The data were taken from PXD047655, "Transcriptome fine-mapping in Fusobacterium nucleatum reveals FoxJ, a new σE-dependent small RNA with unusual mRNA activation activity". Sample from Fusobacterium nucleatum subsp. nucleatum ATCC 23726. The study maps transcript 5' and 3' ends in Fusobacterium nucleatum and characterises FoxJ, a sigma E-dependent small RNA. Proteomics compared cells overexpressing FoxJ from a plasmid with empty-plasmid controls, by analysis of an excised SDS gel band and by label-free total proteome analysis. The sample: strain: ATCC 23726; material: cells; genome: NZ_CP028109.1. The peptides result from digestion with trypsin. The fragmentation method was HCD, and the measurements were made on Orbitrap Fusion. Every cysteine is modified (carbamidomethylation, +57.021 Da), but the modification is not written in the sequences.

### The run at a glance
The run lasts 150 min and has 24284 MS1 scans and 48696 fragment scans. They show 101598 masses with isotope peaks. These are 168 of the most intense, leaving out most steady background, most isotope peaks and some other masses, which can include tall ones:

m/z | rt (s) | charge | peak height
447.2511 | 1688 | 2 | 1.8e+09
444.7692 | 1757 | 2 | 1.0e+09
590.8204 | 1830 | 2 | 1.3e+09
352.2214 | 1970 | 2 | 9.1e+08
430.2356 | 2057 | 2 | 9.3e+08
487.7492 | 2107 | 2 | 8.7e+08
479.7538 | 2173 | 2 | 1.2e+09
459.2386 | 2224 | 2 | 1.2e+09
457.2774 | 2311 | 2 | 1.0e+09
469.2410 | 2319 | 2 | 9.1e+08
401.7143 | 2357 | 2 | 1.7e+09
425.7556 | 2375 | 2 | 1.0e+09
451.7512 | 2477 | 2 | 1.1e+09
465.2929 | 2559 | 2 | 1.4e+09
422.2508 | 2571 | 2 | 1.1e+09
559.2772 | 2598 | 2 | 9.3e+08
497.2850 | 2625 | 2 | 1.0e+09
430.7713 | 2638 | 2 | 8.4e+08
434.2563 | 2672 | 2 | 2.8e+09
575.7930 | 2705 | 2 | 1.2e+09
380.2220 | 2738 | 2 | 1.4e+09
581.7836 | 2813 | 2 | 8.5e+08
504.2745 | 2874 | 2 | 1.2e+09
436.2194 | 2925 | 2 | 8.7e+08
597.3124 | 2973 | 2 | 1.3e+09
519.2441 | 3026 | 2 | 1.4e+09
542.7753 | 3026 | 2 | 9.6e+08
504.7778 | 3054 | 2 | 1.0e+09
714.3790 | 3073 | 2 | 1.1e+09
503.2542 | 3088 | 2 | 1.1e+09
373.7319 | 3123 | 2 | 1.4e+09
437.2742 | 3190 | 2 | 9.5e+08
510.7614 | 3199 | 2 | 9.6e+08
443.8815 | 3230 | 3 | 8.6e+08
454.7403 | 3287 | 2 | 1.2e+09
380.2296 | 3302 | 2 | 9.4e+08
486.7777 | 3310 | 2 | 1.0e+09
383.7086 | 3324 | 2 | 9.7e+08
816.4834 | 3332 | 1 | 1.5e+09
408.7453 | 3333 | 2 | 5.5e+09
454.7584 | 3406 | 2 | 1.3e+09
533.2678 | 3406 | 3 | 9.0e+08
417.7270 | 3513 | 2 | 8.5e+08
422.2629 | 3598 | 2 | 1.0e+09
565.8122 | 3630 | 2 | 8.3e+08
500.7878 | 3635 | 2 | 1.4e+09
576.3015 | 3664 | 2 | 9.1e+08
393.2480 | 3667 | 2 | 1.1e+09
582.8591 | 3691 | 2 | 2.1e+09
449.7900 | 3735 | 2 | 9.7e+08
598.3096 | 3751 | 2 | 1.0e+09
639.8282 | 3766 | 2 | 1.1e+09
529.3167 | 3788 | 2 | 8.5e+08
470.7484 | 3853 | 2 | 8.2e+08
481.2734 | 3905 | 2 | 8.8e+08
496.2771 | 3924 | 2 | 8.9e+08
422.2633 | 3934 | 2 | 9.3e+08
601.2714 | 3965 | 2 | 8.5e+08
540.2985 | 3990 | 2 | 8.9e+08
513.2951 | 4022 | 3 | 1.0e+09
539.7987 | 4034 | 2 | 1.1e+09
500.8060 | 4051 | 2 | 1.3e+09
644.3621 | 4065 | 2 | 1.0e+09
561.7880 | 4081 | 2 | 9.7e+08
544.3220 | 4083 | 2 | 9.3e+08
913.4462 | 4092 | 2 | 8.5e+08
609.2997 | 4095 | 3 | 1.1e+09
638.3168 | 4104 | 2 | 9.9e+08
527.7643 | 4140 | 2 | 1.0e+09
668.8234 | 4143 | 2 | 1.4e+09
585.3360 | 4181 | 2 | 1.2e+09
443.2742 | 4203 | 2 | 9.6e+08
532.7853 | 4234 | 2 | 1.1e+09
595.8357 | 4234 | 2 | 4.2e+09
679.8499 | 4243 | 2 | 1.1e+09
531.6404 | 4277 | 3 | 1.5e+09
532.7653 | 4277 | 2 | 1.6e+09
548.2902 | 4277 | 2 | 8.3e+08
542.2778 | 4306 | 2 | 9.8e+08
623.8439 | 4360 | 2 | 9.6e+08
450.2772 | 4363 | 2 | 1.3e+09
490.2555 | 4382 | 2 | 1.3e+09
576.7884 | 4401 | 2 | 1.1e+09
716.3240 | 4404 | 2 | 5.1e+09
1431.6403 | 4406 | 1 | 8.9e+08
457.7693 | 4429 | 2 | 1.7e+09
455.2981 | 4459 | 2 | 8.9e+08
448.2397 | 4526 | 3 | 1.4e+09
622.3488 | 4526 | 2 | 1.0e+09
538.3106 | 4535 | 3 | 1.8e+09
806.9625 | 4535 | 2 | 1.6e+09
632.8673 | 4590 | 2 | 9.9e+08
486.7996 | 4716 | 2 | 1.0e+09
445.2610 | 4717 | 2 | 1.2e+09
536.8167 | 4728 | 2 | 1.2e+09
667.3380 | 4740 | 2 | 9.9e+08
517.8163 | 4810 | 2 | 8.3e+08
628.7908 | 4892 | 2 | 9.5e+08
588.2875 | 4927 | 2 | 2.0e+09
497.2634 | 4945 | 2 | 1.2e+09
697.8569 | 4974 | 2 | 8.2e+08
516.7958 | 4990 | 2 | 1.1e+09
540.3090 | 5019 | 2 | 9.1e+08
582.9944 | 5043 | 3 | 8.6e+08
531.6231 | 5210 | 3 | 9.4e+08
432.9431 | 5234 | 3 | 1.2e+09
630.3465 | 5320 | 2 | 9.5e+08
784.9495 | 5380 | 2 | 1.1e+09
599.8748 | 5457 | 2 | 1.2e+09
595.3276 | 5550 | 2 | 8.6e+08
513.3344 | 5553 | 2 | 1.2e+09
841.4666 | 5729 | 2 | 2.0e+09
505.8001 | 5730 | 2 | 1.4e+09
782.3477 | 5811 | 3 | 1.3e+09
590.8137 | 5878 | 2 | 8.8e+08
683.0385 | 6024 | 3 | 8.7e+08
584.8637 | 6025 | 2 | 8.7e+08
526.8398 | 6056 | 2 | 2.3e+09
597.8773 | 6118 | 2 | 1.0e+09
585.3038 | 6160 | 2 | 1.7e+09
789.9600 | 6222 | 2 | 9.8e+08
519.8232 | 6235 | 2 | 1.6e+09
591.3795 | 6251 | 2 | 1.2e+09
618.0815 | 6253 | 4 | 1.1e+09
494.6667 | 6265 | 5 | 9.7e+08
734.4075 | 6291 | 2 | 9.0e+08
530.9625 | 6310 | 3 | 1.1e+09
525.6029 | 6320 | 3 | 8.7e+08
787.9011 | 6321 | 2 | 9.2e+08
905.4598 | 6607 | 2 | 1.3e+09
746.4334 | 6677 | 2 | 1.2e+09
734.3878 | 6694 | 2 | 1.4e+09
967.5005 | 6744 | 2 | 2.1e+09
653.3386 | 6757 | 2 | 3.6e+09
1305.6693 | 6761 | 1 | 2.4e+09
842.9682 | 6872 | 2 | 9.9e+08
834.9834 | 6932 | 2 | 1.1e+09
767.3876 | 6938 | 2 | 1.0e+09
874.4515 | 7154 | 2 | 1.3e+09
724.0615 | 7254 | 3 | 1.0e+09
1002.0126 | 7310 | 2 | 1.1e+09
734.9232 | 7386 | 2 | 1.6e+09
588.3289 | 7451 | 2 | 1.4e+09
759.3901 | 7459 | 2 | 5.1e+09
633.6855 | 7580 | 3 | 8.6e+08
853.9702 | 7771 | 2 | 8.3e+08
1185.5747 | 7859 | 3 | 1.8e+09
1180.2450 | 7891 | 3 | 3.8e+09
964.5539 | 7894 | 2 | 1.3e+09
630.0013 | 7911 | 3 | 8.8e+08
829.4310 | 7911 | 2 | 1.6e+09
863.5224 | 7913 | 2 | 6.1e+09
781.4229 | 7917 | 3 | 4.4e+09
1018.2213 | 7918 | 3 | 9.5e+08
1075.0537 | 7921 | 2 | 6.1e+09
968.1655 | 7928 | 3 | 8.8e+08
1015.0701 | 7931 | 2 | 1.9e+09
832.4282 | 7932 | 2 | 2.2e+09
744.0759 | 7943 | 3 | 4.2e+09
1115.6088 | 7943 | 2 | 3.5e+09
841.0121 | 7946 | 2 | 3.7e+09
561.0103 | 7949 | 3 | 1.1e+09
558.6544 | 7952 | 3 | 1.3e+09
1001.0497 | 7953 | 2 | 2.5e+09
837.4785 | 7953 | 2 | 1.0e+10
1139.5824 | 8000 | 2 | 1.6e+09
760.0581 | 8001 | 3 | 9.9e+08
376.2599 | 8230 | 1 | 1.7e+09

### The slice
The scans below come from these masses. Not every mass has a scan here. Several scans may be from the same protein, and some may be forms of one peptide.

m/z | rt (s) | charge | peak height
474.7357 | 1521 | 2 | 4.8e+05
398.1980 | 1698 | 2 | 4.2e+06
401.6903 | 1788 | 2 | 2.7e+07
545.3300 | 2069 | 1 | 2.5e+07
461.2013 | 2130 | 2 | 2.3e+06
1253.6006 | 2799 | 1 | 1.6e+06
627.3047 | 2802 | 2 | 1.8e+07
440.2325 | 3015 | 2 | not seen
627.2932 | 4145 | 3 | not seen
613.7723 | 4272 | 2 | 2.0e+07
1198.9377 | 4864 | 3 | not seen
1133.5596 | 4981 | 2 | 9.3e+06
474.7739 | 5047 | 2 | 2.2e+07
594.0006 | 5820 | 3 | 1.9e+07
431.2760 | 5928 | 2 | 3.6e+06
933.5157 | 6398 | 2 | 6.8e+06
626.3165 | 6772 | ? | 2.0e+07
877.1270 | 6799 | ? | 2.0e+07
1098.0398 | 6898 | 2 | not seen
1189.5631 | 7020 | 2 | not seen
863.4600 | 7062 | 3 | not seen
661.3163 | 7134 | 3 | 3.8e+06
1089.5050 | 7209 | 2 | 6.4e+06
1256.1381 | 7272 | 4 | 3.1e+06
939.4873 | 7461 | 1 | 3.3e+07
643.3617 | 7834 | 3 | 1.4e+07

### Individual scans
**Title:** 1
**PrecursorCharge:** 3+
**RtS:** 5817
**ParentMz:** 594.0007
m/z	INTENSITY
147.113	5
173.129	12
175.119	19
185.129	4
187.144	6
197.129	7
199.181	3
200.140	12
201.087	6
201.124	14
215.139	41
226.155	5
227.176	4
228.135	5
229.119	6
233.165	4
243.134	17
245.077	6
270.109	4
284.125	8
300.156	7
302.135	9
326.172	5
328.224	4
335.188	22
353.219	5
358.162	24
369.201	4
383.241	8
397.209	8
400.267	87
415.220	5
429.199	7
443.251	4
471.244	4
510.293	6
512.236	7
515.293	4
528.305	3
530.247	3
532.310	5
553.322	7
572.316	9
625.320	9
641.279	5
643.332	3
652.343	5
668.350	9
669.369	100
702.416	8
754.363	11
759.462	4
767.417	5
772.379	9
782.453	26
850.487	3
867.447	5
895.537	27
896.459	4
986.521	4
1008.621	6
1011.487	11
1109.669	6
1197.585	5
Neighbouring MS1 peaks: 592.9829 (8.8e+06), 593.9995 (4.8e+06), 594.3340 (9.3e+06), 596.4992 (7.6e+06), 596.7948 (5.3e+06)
Peak annotations:
669.369 y6
400.267 y3
215.139 a2
895.537 y8
782.453 y7
358.162 b3
335.188 y6(2+)
175.119 y1
243.134 b2
201.124 internal DI-CO
754.363 b7-H2O
572.316 y5
302.135 internal AET
772.379 b7
284.125 internal AET-H2O
383.241 y3-NH3
429.199 internal EDIA
229.119 internal DI
201.087 internal AE
245.077 internal ED
1008.621 y9
1109.669 y10
652.343 y6-NH3
415.220 internal IAET
867.447 b8-H2O
226.155 internal PK
471.244 b4
185.129 internal IA
270.109 internal PGD
227.176 internal IL
515.293 y4
328.224 internal TIL
443.251 a4
199.181 internal IL-CO
Sequence: LEDIAETILLPGDPKR
Estimated probability: 99%
Looks chimeric with: EIGVIASVDEVDAIGHR (3+), giving b3 300.156, y3 369.201, y5 553.322, y6 668.350, y7 767.417, y8 896.459, y9 1011.487, y11 1197.585

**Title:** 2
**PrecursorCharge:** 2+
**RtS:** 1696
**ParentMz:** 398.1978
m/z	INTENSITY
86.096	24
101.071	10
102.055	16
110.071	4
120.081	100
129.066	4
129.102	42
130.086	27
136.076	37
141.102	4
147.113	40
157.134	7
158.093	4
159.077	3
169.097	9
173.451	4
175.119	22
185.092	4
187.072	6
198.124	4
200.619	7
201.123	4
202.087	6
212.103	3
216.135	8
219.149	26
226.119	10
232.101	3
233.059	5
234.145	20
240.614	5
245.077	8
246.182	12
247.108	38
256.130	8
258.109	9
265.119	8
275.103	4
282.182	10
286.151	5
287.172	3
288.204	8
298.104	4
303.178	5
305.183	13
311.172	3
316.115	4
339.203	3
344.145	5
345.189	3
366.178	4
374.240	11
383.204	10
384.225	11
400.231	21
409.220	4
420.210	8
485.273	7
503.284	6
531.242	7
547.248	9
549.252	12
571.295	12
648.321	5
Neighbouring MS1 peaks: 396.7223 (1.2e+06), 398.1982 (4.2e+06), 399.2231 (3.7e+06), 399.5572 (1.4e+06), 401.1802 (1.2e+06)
Peak annotations:
120.081 Imm-F
129.102 y1-H2O
147.113 y1
130.086 y1-NH3
219.149 a2
234.145 y2
102.055 Imm-E
305.183 y3
549.252 y5
216.135 y2-H2O
420.210 y4
531.242 y5-H2O
648.321 y6
344.145 internal VED
316.115 internal EDA
298.104 internal EDA-H2O
287.172 y3-H2O
Sequence: FVEDASK
Estimated probability: 98%

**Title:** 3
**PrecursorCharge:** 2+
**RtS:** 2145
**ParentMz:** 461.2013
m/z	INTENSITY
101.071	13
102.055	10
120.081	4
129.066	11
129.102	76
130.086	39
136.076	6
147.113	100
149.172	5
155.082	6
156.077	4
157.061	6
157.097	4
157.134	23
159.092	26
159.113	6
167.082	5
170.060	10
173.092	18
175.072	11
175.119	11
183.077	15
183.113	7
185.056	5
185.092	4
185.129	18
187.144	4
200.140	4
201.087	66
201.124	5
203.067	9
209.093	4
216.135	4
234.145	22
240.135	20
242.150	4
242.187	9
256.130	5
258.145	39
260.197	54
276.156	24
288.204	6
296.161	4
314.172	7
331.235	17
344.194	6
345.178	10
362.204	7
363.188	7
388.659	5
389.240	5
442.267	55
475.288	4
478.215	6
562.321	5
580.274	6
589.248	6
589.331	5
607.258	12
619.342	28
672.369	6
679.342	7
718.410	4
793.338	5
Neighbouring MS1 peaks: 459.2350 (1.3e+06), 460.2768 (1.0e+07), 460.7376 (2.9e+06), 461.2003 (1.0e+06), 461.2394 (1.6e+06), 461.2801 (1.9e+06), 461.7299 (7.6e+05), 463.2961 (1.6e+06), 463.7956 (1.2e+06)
Peak annotations:
147.113 y1
129.102 y1-H2O
258.145 y2-H2O
130.086 y1-NH3
159.092 Imm-W
276.156 y2
101.071 a2
607.258 y5
129.066 b2
102.055 Imm-E
345.178 y3-H2O
363.188 y3
478.215 y4
589.248 y5-H2O
388.659 y6-NH3(2+)
793.338 y6
Sequence: GAWEDSEK
Estimated probability: 99%

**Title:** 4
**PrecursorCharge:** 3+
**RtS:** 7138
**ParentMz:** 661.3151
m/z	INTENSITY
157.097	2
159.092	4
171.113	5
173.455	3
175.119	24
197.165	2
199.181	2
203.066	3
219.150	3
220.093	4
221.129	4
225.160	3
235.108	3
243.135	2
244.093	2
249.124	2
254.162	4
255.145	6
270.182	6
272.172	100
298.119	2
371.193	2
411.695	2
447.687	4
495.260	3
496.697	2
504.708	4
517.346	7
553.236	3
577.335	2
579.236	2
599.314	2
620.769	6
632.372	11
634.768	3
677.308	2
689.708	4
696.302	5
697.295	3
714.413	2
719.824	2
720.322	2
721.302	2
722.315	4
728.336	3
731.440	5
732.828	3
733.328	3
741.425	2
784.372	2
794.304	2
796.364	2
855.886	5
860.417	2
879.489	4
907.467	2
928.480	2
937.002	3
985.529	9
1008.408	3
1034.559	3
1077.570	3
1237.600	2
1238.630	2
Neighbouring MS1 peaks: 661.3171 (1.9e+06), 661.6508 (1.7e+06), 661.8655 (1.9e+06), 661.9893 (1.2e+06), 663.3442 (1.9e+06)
Peak annotations: no assignments
Sequence: none found

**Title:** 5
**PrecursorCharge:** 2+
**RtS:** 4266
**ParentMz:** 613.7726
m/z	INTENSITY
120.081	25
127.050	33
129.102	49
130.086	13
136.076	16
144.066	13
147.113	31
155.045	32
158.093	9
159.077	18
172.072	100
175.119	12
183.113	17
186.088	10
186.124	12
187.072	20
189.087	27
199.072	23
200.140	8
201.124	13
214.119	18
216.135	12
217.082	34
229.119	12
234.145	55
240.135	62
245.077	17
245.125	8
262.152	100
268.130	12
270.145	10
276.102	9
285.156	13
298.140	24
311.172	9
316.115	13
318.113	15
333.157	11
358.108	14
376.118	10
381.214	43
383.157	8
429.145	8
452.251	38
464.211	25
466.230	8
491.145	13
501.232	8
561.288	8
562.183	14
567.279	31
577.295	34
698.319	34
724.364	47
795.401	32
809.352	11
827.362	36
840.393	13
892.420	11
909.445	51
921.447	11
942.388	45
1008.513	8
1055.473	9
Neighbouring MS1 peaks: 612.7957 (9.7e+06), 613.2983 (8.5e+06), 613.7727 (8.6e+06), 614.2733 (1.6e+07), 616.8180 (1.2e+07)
Peak annotations:
172.072 b2
234.145 y2
129.102 y1-H2O
942.388 y8
381.214 y3
452.251 y4
827.362 y7
698.319 y6
155.045 b2-NH3
147.113 y1
567.279 y5
120.081 Imm-F
318.113 internal MDA
358.108 internal DEM-H2O
285.156 b3
130.086 y1-NH3
491.145 internal DEMD
216.135 y2-H2O
268.130 b3-NH3
809.352 y7-H2O
376.118 internal DEM
1055.473 y9
383.157 b4-NH3
Sequence: GNLDEMDAFSK
Estimated probability: 99%
Looks chimeric with: DTVNAFISDSR (2+), giving y1 175.119, b2 217.082, y2 262.152, y4 464.211, b5 501.232, y5 577.295, y6 724.364, y7 795.401, y8 909.445, y9 1008.513

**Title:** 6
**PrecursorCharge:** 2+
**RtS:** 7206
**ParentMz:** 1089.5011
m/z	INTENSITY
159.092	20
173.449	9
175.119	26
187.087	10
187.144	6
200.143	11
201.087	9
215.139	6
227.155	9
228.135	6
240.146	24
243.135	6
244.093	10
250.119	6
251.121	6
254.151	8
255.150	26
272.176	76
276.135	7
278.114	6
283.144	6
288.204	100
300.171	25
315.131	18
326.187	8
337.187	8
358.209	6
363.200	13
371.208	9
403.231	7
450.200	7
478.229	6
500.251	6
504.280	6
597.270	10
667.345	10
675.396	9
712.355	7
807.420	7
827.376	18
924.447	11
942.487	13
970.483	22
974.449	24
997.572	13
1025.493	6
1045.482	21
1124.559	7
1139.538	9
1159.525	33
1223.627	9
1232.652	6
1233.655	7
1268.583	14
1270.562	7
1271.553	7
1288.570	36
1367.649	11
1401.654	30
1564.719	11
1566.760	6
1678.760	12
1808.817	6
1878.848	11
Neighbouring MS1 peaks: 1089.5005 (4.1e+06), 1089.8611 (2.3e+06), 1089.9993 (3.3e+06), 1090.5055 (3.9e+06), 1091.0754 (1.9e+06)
Peak annotations:
288.204 y2
272.176 a2
1288.570 y10
1159.525 y9
1401.654 y11
175.119 y1
300.171 b2
974.449 y7
1045.482 y8
159.092 Imm-W
827.376 y6
315.131 internal AEN
1678.760 y13
1564.719 y12
1878.848 y15
244.093 internal EN
667.345 y5
597.270 b5-NH3
371.208 b3
201.087 internal AE
1271.553 y10-NH3
403.231 y3
1270.562 y10-H2O
250.119 internal NY-CO
500.251 b4
215.139 internal LE-CO
243.135 internal LE
278.114 internal NY
504.280 y4
Sequence: WIAENYLENAFCYTDIR
Estimated probability: 99%

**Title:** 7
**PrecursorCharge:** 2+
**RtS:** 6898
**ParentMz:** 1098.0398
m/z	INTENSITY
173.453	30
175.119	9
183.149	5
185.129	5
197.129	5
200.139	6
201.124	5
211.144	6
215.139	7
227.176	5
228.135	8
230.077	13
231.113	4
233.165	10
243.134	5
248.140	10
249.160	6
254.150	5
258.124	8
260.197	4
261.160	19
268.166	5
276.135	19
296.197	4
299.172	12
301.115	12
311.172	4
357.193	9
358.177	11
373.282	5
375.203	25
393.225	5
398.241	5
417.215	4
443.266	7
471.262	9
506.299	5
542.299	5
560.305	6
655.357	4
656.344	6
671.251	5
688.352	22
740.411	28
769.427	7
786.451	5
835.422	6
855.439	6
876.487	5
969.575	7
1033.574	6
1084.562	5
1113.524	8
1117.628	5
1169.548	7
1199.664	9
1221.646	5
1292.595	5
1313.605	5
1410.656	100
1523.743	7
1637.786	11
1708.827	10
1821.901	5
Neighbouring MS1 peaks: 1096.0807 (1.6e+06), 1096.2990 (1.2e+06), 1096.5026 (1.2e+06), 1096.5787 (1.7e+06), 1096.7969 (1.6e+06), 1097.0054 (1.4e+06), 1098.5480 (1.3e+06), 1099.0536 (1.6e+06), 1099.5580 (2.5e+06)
Peak annotations: no assignments
Sequence: unknown
Seems to contain ions of: QFVIANIPAEEEDYAIAFR (2+), giving y1 175.119, b2 276.135, b3 375.203, y3 393.225, y6 740.411, b7 786.451, y7 855.439, y9 1113.524, y11 1313.605, y12 1410.656, y13 1523.743, y14 1637.786, y15 1708.827, y16 1821.901

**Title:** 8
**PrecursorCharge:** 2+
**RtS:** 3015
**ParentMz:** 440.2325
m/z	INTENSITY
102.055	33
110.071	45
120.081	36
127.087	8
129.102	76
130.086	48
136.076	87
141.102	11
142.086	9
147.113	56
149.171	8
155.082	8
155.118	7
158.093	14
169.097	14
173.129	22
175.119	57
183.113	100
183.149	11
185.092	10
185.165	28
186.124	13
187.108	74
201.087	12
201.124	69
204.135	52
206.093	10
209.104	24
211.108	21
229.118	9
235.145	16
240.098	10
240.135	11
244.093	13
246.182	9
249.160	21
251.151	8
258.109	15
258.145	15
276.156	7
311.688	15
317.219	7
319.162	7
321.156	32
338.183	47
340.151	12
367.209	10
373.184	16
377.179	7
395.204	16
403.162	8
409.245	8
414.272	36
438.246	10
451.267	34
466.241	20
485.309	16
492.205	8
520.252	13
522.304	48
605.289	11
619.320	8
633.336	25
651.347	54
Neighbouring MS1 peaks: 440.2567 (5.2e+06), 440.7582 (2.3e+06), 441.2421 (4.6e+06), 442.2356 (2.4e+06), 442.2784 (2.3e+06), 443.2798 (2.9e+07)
Peak annotations:
136.076 Imm-Y
201.124 a2
175.119 y1
651.347 y5
522.304 y4
338.183 y2
451.267 y3
102.055 a1
321.156 y2-NH3
633.336 y5-H2O
211.108 b2-H2O
158.093 y1-NH3
340.151 b3-H2O
229.118 b2
Sequence: EVEALYR
Estimated probability: 99%

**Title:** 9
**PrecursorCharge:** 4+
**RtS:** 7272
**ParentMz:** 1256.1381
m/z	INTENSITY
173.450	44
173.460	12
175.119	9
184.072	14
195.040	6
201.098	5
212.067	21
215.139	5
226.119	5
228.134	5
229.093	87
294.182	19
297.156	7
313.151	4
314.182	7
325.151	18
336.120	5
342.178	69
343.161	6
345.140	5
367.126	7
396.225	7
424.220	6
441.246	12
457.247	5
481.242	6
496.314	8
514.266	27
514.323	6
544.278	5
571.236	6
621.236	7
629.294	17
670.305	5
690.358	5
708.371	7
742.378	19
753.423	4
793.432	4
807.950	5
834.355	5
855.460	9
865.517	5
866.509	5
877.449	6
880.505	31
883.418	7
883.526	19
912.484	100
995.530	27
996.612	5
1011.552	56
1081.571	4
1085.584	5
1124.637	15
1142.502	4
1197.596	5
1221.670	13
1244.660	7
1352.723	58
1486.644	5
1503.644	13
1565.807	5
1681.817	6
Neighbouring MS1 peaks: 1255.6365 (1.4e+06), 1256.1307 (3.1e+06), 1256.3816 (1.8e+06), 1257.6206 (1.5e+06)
Peak annotations: no assignments
Sequence: unknown

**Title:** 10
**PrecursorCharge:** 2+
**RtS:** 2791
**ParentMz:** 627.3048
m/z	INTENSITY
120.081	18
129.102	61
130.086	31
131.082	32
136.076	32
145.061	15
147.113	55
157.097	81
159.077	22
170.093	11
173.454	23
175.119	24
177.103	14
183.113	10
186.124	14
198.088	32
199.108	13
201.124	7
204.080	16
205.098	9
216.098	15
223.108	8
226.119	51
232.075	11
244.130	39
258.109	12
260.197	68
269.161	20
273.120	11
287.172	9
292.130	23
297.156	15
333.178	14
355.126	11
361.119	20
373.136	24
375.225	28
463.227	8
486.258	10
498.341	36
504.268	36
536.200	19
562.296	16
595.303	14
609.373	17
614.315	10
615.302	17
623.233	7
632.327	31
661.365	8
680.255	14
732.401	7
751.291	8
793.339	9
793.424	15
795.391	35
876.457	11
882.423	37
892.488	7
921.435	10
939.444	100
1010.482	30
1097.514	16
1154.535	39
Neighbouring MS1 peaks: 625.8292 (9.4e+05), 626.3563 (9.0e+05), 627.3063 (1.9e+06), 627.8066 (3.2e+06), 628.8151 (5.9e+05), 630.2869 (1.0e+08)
Peak annotations:
939.444 y8
157.097 b2
260.197 y2
129.102 a2
147.113 y1
226.119 b3-H2O
244.130 b3
1154.535 y11
882.423 y7
504.268 y4
795.391 y6
136.076 Imm-Y
131.082 internal SA-CO
198.088 internal GSA-H2O
632.327 y5
130.086 y1-NH3
1010.482 y9
375.225 y3
373.136 internal QED
292.130 internal YQ
159.077 internal SA
536.200 internal YQED
615.302 y5-NH3
1097.514 y10
145.061 internal GS
216.098 internal GSA
297.156 b4-H2O
258.109 internal QE
355.126 internal QED-H2O
273.120 internal GSAG
921.435 y8-H2O
614.315 y5-H2O
486.258 y4-H2O
Sequence: VGSAGSYQEDIK
Estimated probability: 99%

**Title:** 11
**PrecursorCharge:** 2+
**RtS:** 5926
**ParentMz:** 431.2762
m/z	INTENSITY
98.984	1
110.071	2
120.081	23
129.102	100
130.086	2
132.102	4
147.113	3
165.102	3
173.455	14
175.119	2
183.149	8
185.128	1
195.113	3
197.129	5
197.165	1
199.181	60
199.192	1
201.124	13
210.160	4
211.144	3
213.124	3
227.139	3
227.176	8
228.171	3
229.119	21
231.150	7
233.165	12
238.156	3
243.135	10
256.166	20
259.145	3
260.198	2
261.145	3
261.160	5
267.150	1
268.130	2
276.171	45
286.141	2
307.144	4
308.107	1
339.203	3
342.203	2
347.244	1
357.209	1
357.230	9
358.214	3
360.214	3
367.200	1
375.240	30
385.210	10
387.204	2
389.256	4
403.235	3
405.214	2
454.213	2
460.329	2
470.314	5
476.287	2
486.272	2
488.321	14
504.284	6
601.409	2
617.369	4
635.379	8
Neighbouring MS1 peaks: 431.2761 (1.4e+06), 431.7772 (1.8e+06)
Peak annotations: no assignments
Sequence: no reliable match

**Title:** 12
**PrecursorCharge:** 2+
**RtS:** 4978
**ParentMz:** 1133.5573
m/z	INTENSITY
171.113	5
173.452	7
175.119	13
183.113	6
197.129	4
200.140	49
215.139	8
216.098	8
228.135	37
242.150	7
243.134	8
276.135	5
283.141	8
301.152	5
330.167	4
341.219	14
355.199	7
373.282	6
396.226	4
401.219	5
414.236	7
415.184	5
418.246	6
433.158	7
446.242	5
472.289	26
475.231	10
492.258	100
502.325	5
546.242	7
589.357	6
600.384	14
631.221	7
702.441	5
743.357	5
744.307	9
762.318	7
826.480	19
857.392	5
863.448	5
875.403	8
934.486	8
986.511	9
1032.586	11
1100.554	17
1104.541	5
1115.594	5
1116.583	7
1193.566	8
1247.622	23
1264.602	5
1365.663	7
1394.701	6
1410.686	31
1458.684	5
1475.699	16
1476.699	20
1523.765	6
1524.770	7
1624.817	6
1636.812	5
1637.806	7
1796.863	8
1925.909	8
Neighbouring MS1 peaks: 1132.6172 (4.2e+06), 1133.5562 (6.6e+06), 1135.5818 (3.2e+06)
Peak annotations:
200.140 a2
228.135 b2
1410.686 y11
472.289 y4
1247.622 y10
826.480 y7
1100.554 y9
341.219 b3
600.384 y5
175.119 y1
986.511 y8
243.134 internal IE
1796.863 y15
1925.909 y16
215.139 internal TI
355.199 internal PEK
1524.770 y12 M+1
1624.817 y13
1523.765 y12
415.184 internal IEGD
743.357 b7
330.167 internal DTI
197.129 internal PV
Sequence: NIIEGDTIYFNCPEKPVTR
Estimated probability: 90%
Looks chimeric with: LGAFGLTEPNAGSDAGGTETTAVK (2+), giving b2 171.113, b3 242.150, b5 446.242, y9 863.448, y10 934.486, y13 1193.566, y14 1264.602, b16 1458.684, y16 1475.699

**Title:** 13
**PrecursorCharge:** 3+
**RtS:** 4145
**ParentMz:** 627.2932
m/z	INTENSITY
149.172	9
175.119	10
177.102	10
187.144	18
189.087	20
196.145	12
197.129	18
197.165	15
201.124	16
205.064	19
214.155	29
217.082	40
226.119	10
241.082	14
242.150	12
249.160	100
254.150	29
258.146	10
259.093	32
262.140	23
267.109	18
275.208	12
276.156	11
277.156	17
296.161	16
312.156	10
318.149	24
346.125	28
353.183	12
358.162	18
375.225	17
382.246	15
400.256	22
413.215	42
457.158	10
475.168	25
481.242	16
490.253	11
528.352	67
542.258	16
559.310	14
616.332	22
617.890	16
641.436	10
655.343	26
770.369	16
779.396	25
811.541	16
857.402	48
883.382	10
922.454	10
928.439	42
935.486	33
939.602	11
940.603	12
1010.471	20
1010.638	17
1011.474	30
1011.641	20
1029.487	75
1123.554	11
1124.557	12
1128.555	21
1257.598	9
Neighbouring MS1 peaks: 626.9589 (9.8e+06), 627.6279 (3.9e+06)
Peak annotations: no assignments
Sequence: none found
Seems to contain ions of: QLAGAGLIPGVKK (2+), giving b2 242.150, y2 275.208, y5 528.352, y6 641.436, y8 811.541, y10 939.602, y11 1010.638

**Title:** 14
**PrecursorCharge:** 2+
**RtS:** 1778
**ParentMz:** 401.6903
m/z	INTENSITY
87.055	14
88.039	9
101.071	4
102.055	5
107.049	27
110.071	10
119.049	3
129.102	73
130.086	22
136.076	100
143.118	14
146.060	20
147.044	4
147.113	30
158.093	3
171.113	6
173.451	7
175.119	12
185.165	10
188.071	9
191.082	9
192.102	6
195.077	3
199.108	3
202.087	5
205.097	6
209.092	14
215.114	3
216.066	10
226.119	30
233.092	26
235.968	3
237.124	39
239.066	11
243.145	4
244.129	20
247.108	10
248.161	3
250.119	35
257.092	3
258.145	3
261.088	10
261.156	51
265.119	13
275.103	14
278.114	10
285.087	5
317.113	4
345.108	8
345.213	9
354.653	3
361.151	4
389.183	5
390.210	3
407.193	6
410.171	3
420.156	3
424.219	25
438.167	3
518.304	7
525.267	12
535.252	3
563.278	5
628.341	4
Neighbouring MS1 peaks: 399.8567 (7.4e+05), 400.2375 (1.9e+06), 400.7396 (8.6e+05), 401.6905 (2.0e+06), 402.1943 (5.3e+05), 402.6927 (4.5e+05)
Peak annotations: no assignments
Sequence: no peptide assigned

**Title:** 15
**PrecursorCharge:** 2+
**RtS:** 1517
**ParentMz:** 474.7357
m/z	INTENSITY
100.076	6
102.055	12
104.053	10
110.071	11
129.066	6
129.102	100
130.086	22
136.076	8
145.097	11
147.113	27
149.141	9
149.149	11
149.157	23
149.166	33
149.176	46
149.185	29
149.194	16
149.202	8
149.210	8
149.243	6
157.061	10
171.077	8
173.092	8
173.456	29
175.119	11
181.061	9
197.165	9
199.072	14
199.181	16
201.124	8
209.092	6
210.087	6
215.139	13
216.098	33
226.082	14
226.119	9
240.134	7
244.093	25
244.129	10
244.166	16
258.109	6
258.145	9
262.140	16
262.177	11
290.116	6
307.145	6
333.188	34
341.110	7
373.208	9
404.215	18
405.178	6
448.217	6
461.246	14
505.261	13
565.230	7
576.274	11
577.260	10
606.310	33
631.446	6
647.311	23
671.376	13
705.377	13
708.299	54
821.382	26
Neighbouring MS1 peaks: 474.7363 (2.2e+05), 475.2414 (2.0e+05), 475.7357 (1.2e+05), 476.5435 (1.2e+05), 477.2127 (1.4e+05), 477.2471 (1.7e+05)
Peak annotations:
129.102 y1-H2O
606.310 y6
216.098 a2
147.113 y1
244.093 b2
130.086 y1-NH3
404.215 y4
262.140 y2
226.082 b2-H2O
505.261 y5
705.377 y7
102.055 Imm-E
244.129 y2-H2O
373.208 internal VTTA
258.109 internal AAD
Sequence: NEVTTAADK
Estimated probability: 99%

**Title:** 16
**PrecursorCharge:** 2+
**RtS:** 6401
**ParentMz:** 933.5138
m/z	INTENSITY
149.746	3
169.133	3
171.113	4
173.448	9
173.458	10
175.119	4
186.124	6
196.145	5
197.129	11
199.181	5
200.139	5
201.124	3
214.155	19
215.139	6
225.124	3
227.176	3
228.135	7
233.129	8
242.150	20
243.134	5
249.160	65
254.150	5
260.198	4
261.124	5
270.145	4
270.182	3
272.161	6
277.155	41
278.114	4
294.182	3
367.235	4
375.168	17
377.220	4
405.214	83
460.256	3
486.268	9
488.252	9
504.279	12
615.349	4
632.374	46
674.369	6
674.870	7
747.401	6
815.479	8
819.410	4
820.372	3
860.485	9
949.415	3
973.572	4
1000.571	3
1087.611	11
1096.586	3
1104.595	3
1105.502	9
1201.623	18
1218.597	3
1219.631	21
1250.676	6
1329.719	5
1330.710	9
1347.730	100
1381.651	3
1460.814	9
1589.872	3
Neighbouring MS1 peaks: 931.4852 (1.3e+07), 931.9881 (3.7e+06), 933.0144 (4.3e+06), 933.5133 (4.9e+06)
Peak annotations: no assignments
Sequence: no reliable match
Seems to contain ions of: YIQIPYNILDTRLDK (2+), giving b2 277.155, b3 405.214, b5 615.349, y5 632.374, y6 747.401, y7 860.485, y8 973.572, y9 1087.611, y10 1250.676, y11 1347.730, y12 1460.814

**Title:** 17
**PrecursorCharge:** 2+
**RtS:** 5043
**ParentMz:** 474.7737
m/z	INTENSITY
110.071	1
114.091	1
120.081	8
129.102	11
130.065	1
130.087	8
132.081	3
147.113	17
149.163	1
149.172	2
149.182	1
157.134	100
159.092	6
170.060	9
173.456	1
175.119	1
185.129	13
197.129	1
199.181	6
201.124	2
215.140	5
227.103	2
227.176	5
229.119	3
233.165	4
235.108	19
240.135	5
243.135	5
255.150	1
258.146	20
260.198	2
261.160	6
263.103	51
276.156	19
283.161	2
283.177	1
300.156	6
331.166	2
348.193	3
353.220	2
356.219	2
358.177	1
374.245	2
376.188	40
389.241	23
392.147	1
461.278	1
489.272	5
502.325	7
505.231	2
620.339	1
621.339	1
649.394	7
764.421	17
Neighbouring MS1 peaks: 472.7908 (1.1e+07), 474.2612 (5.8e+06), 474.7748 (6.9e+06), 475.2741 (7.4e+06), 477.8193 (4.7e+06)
Peak annotations:
157.134 a2
263.103 internal DF
376.188 internal IDF
389.241 y3
258.146 y2-H2O
235.108 internal DF-CO
276.156 y2
147.113 y1
764.421 y6
185.129 b2
129.102 y1-H2O
120.081 Imm-F
130.087 y1-NH3
502.325 y4
649.394 y5
199.181 internal II-CO
261.160 internal FI
300.156 b3
243.135 internal IE
215.140 internal IE-CO
489.272 internal IDFI
227.176 internal II
233.165 internal FI-CO
229.119 internal ID
201.124 internal ID-CO
356.219 internal IIE
374.245 internal FII
Sequence: AIDFIIEK
Estimated probability: 99%

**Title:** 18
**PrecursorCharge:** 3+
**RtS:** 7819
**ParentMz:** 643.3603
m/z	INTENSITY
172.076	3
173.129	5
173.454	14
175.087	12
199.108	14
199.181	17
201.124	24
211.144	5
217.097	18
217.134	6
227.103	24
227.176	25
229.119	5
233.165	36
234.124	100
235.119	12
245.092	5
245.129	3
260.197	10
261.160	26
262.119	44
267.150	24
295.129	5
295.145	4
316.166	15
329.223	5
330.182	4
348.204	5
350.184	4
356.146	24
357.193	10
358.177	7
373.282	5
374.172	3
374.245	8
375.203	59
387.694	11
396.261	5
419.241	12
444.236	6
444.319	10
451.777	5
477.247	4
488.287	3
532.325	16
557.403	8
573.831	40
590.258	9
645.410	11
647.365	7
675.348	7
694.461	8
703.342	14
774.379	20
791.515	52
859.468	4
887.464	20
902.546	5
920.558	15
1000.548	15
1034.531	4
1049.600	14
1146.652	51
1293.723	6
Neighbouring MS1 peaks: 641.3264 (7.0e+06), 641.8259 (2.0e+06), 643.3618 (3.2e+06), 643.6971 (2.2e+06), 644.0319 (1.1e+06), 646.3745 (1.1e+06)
Peak annotations:
234.124 a2
375.203 b3
791.515 y7
1146.652 y10
262.119 b2
573.831 y10(2+)
233.165 internal FL-CO
261.160 internal FL
227.176 internal LL
267.150 internal FF-CO
227.103 internal PE
356.146 internal PEE
199.181 internal LL-CO
532.325 internal PHLAL
920.558 y8
199.108 internal PE-CO
1049.600 y9
703.342 internal PEEPHL
419.241 internal PHLA
235.119 internal PH
645.410 internal PHLALL
260.197 y2
444.319 y4
357.193 b3-H2O
590.258 internal PEEPH
374.245 internal FLL
557.403 y5
694.461 y6
647.365 y11(2+)
358.177 b3-NH3
217.134 internal FP-CO
1293.723 y11
245.092 b2-NH3
451.777 y8-H2O(2+)
348.204 internal PHL
396.261 y7(2+)
902.546 y8-H2O
373.282 y3
477.247 internal EPHL
295.145 internal FF
488.287 b4
245.129 internal FP
374.172 internal FPE
Sequence: NFLLFFPEEPHLALLK
Estimated probability: 99%

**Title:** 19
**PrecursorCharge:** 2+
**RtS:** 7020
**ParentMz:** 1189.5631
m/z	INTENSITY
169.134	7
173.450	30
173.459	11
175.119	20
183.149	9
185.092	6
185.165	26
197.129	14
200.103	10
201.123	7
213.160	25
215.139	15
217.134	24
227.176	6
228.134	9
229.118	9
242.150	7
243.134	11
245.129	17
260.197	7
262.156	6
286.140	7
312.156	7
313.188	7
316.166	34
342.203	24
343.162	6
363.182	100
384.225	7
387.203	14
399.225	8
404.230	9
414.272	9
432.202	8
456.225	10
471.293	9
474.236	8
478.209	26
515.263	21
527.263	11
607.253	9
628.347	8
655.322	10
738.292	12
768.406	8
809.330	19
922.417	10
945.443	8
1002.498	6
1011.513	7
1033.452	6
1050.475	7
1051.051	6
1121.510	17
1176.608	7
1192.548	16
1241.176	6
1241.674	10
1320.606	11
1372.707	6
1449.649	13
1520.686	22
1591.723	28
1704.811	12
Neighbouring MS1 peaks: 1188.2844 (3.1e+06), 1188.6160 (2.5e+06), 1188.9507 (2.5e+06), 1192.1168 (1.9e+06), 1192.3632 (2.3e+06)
Peak annotations: no assignments
Sequence: no confident match

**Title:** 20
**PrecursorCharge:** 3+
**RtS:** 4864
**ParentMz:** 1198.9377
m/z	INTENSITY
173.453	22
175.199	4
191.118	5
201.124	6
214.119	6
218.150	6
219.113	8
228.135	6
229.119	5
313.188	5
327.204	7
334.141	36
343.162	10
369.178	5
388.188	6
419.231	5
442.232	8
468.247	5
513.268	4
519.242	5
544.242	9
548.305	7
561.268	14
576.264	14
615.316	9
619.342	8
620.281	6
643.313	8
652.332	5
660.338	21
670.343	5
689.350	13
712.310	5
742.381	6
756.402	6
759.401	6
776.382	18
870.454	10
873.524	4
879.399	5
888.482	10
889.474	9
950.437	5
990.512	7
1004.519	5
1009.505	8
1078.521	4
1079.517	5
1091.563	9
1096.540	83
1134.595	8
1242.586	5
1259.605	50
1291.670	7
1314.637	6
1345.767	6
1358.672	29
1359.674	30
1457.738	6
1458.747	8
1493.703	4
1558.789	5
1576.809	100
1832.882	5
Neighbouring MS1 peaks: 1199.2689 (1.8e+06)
Peak annotations: no assignments
Sequence: no reliable match

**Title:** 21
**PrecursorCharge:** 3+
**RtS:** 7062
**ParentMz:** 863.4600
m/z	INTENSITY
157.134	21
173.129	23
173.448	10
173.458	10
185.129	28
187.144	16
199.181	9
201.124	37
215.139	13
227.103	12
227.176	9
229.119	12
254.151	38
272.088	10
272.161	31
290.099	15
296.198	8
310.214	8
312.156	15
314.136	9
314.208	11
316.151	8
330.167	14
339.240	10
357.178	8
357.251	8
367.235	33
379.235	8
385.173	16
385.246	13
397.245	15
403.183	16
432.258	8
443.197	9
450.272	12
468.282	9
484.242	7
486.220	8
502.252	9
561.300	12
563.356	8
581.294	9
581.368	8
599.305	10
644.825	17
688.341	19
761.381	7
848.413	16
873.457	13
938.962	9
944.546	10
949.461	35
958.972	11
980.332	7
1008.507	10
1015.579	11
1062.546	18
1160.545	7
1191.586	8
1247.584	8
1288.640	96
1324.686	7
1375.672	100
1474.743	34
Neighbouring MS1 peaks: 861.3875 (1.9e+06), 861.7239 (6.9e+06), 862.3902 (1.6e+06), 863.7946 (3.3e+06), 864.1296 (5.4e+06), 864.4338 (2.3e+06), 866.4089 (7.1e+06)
Peak annotations:
1375.672 y12
1288.640 y11
254.151 b3-H2O
201.124 internal LS
949.461 y8
1474.743 y13
367.235 b4-H2O
272.161 b3
185.129 b2
173.129 internal LS-CO
157.134 a2
688.341 y12(2+)
1062.546 y9
644.825 y11(2+)
187.144 internal LT-CO
848.413 y7
403.183 internal ISDS
290.099 internal SDS
397.245 internal LVSP
215.139 internal LT
385.246 b4
561.300 y4
227.103 internal PE
314.208 internal LSI
272.088 internal SDS-H2O
599.305 internal PEITSA
199.181 internal IL-CO
938.962 y17(2+)
227.176 internal IL
314.136 internal SPE
296.198 internal LSI-H2O
581.368 b6-H2O
316.151 internal ISD
432.258 y3
357.251 a4
1191.586 y10
761.381 y6
Sequence: ALSILTISDSLVSPEITSAEEREK
Estimated probability: 99%

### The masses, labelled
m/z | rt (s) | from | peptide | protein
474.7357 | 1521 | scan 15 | NEVTTAADK | Lipoprotein (D5RC98)
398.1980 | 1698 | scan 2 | FVEDASK | Lipoprotein (D5RC98)
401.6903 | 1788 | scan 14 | unknown | -
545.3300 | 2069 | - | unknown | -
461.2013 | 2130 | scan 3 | GAWEDSEK | Lipoprotein (D5RC98)
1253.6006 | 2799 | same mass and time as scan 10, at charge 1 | VGSAGSYQEDIK | deoD
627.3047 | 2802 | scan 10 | VGSAGSYQEDIK | deoD
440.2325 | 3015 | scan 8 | EVEALYR | Lipoprotein (D5RC98)
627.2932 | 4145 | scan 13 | unknown | -
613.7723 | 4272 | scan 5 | GNLDEMDAFSK | Lipoprotein (D5RC98)
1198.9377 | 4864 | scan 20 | unknown | -
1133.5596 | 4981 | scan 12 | NIIEGDTIYFNCPEKPVTR | YhcH/YjgK/YiaL family protein (D5RCG3)
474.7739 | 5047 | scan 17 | AIDFIIEK | YhcH/YjgK/YiaL family protein (D5RCG3)
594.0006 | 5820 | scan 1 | LEDIAETILLPGDPKR | deoD
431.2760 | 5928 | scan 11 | unknown | -
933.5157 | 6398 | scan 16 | unknown | -
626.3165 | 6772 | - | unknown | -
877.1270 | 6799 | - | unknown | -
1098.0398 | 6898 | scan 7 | unknown | -
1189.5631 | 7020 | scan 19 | unknown | -
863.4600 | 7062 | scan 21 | ALSILTISDSLVSPEITSAEEREK | deoD
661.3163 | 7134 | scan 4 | unknown | -
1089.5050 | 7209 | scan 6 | WIAENYLENAFCYTDIR | deoD
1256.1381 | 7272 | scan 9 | unknown | -
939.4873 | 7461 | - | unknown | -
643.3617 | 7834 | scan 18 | NFLLFFPEEPHLALLK | YhcH/YjgK/YiaL family protein (D5RCG3)

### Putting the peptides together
- Scans 1, 6, 10 and 21: 4 peptides of Uridine phosphorylase (deoD, D5RD99). These scans cover residues 15-30, 33-49, 94-105 and 202-225 of its 241 residues.
- Scans 2, 3, 5, 8 and 15: 5 peptides of Lipoprotein (HMPREF0397_0833, D5RC98). These scans cover residues 88-105, 131-138, 148-156 and 161-167 of its 174 residues.
- Scans 12, 17 and 18: 3 peptides of YhcH/YjgK/YiaL family protein (HMPREF0397_0898, D5RCG3). These scans cover residues 26-33, 43-61 and 124-139 of its 155 residues.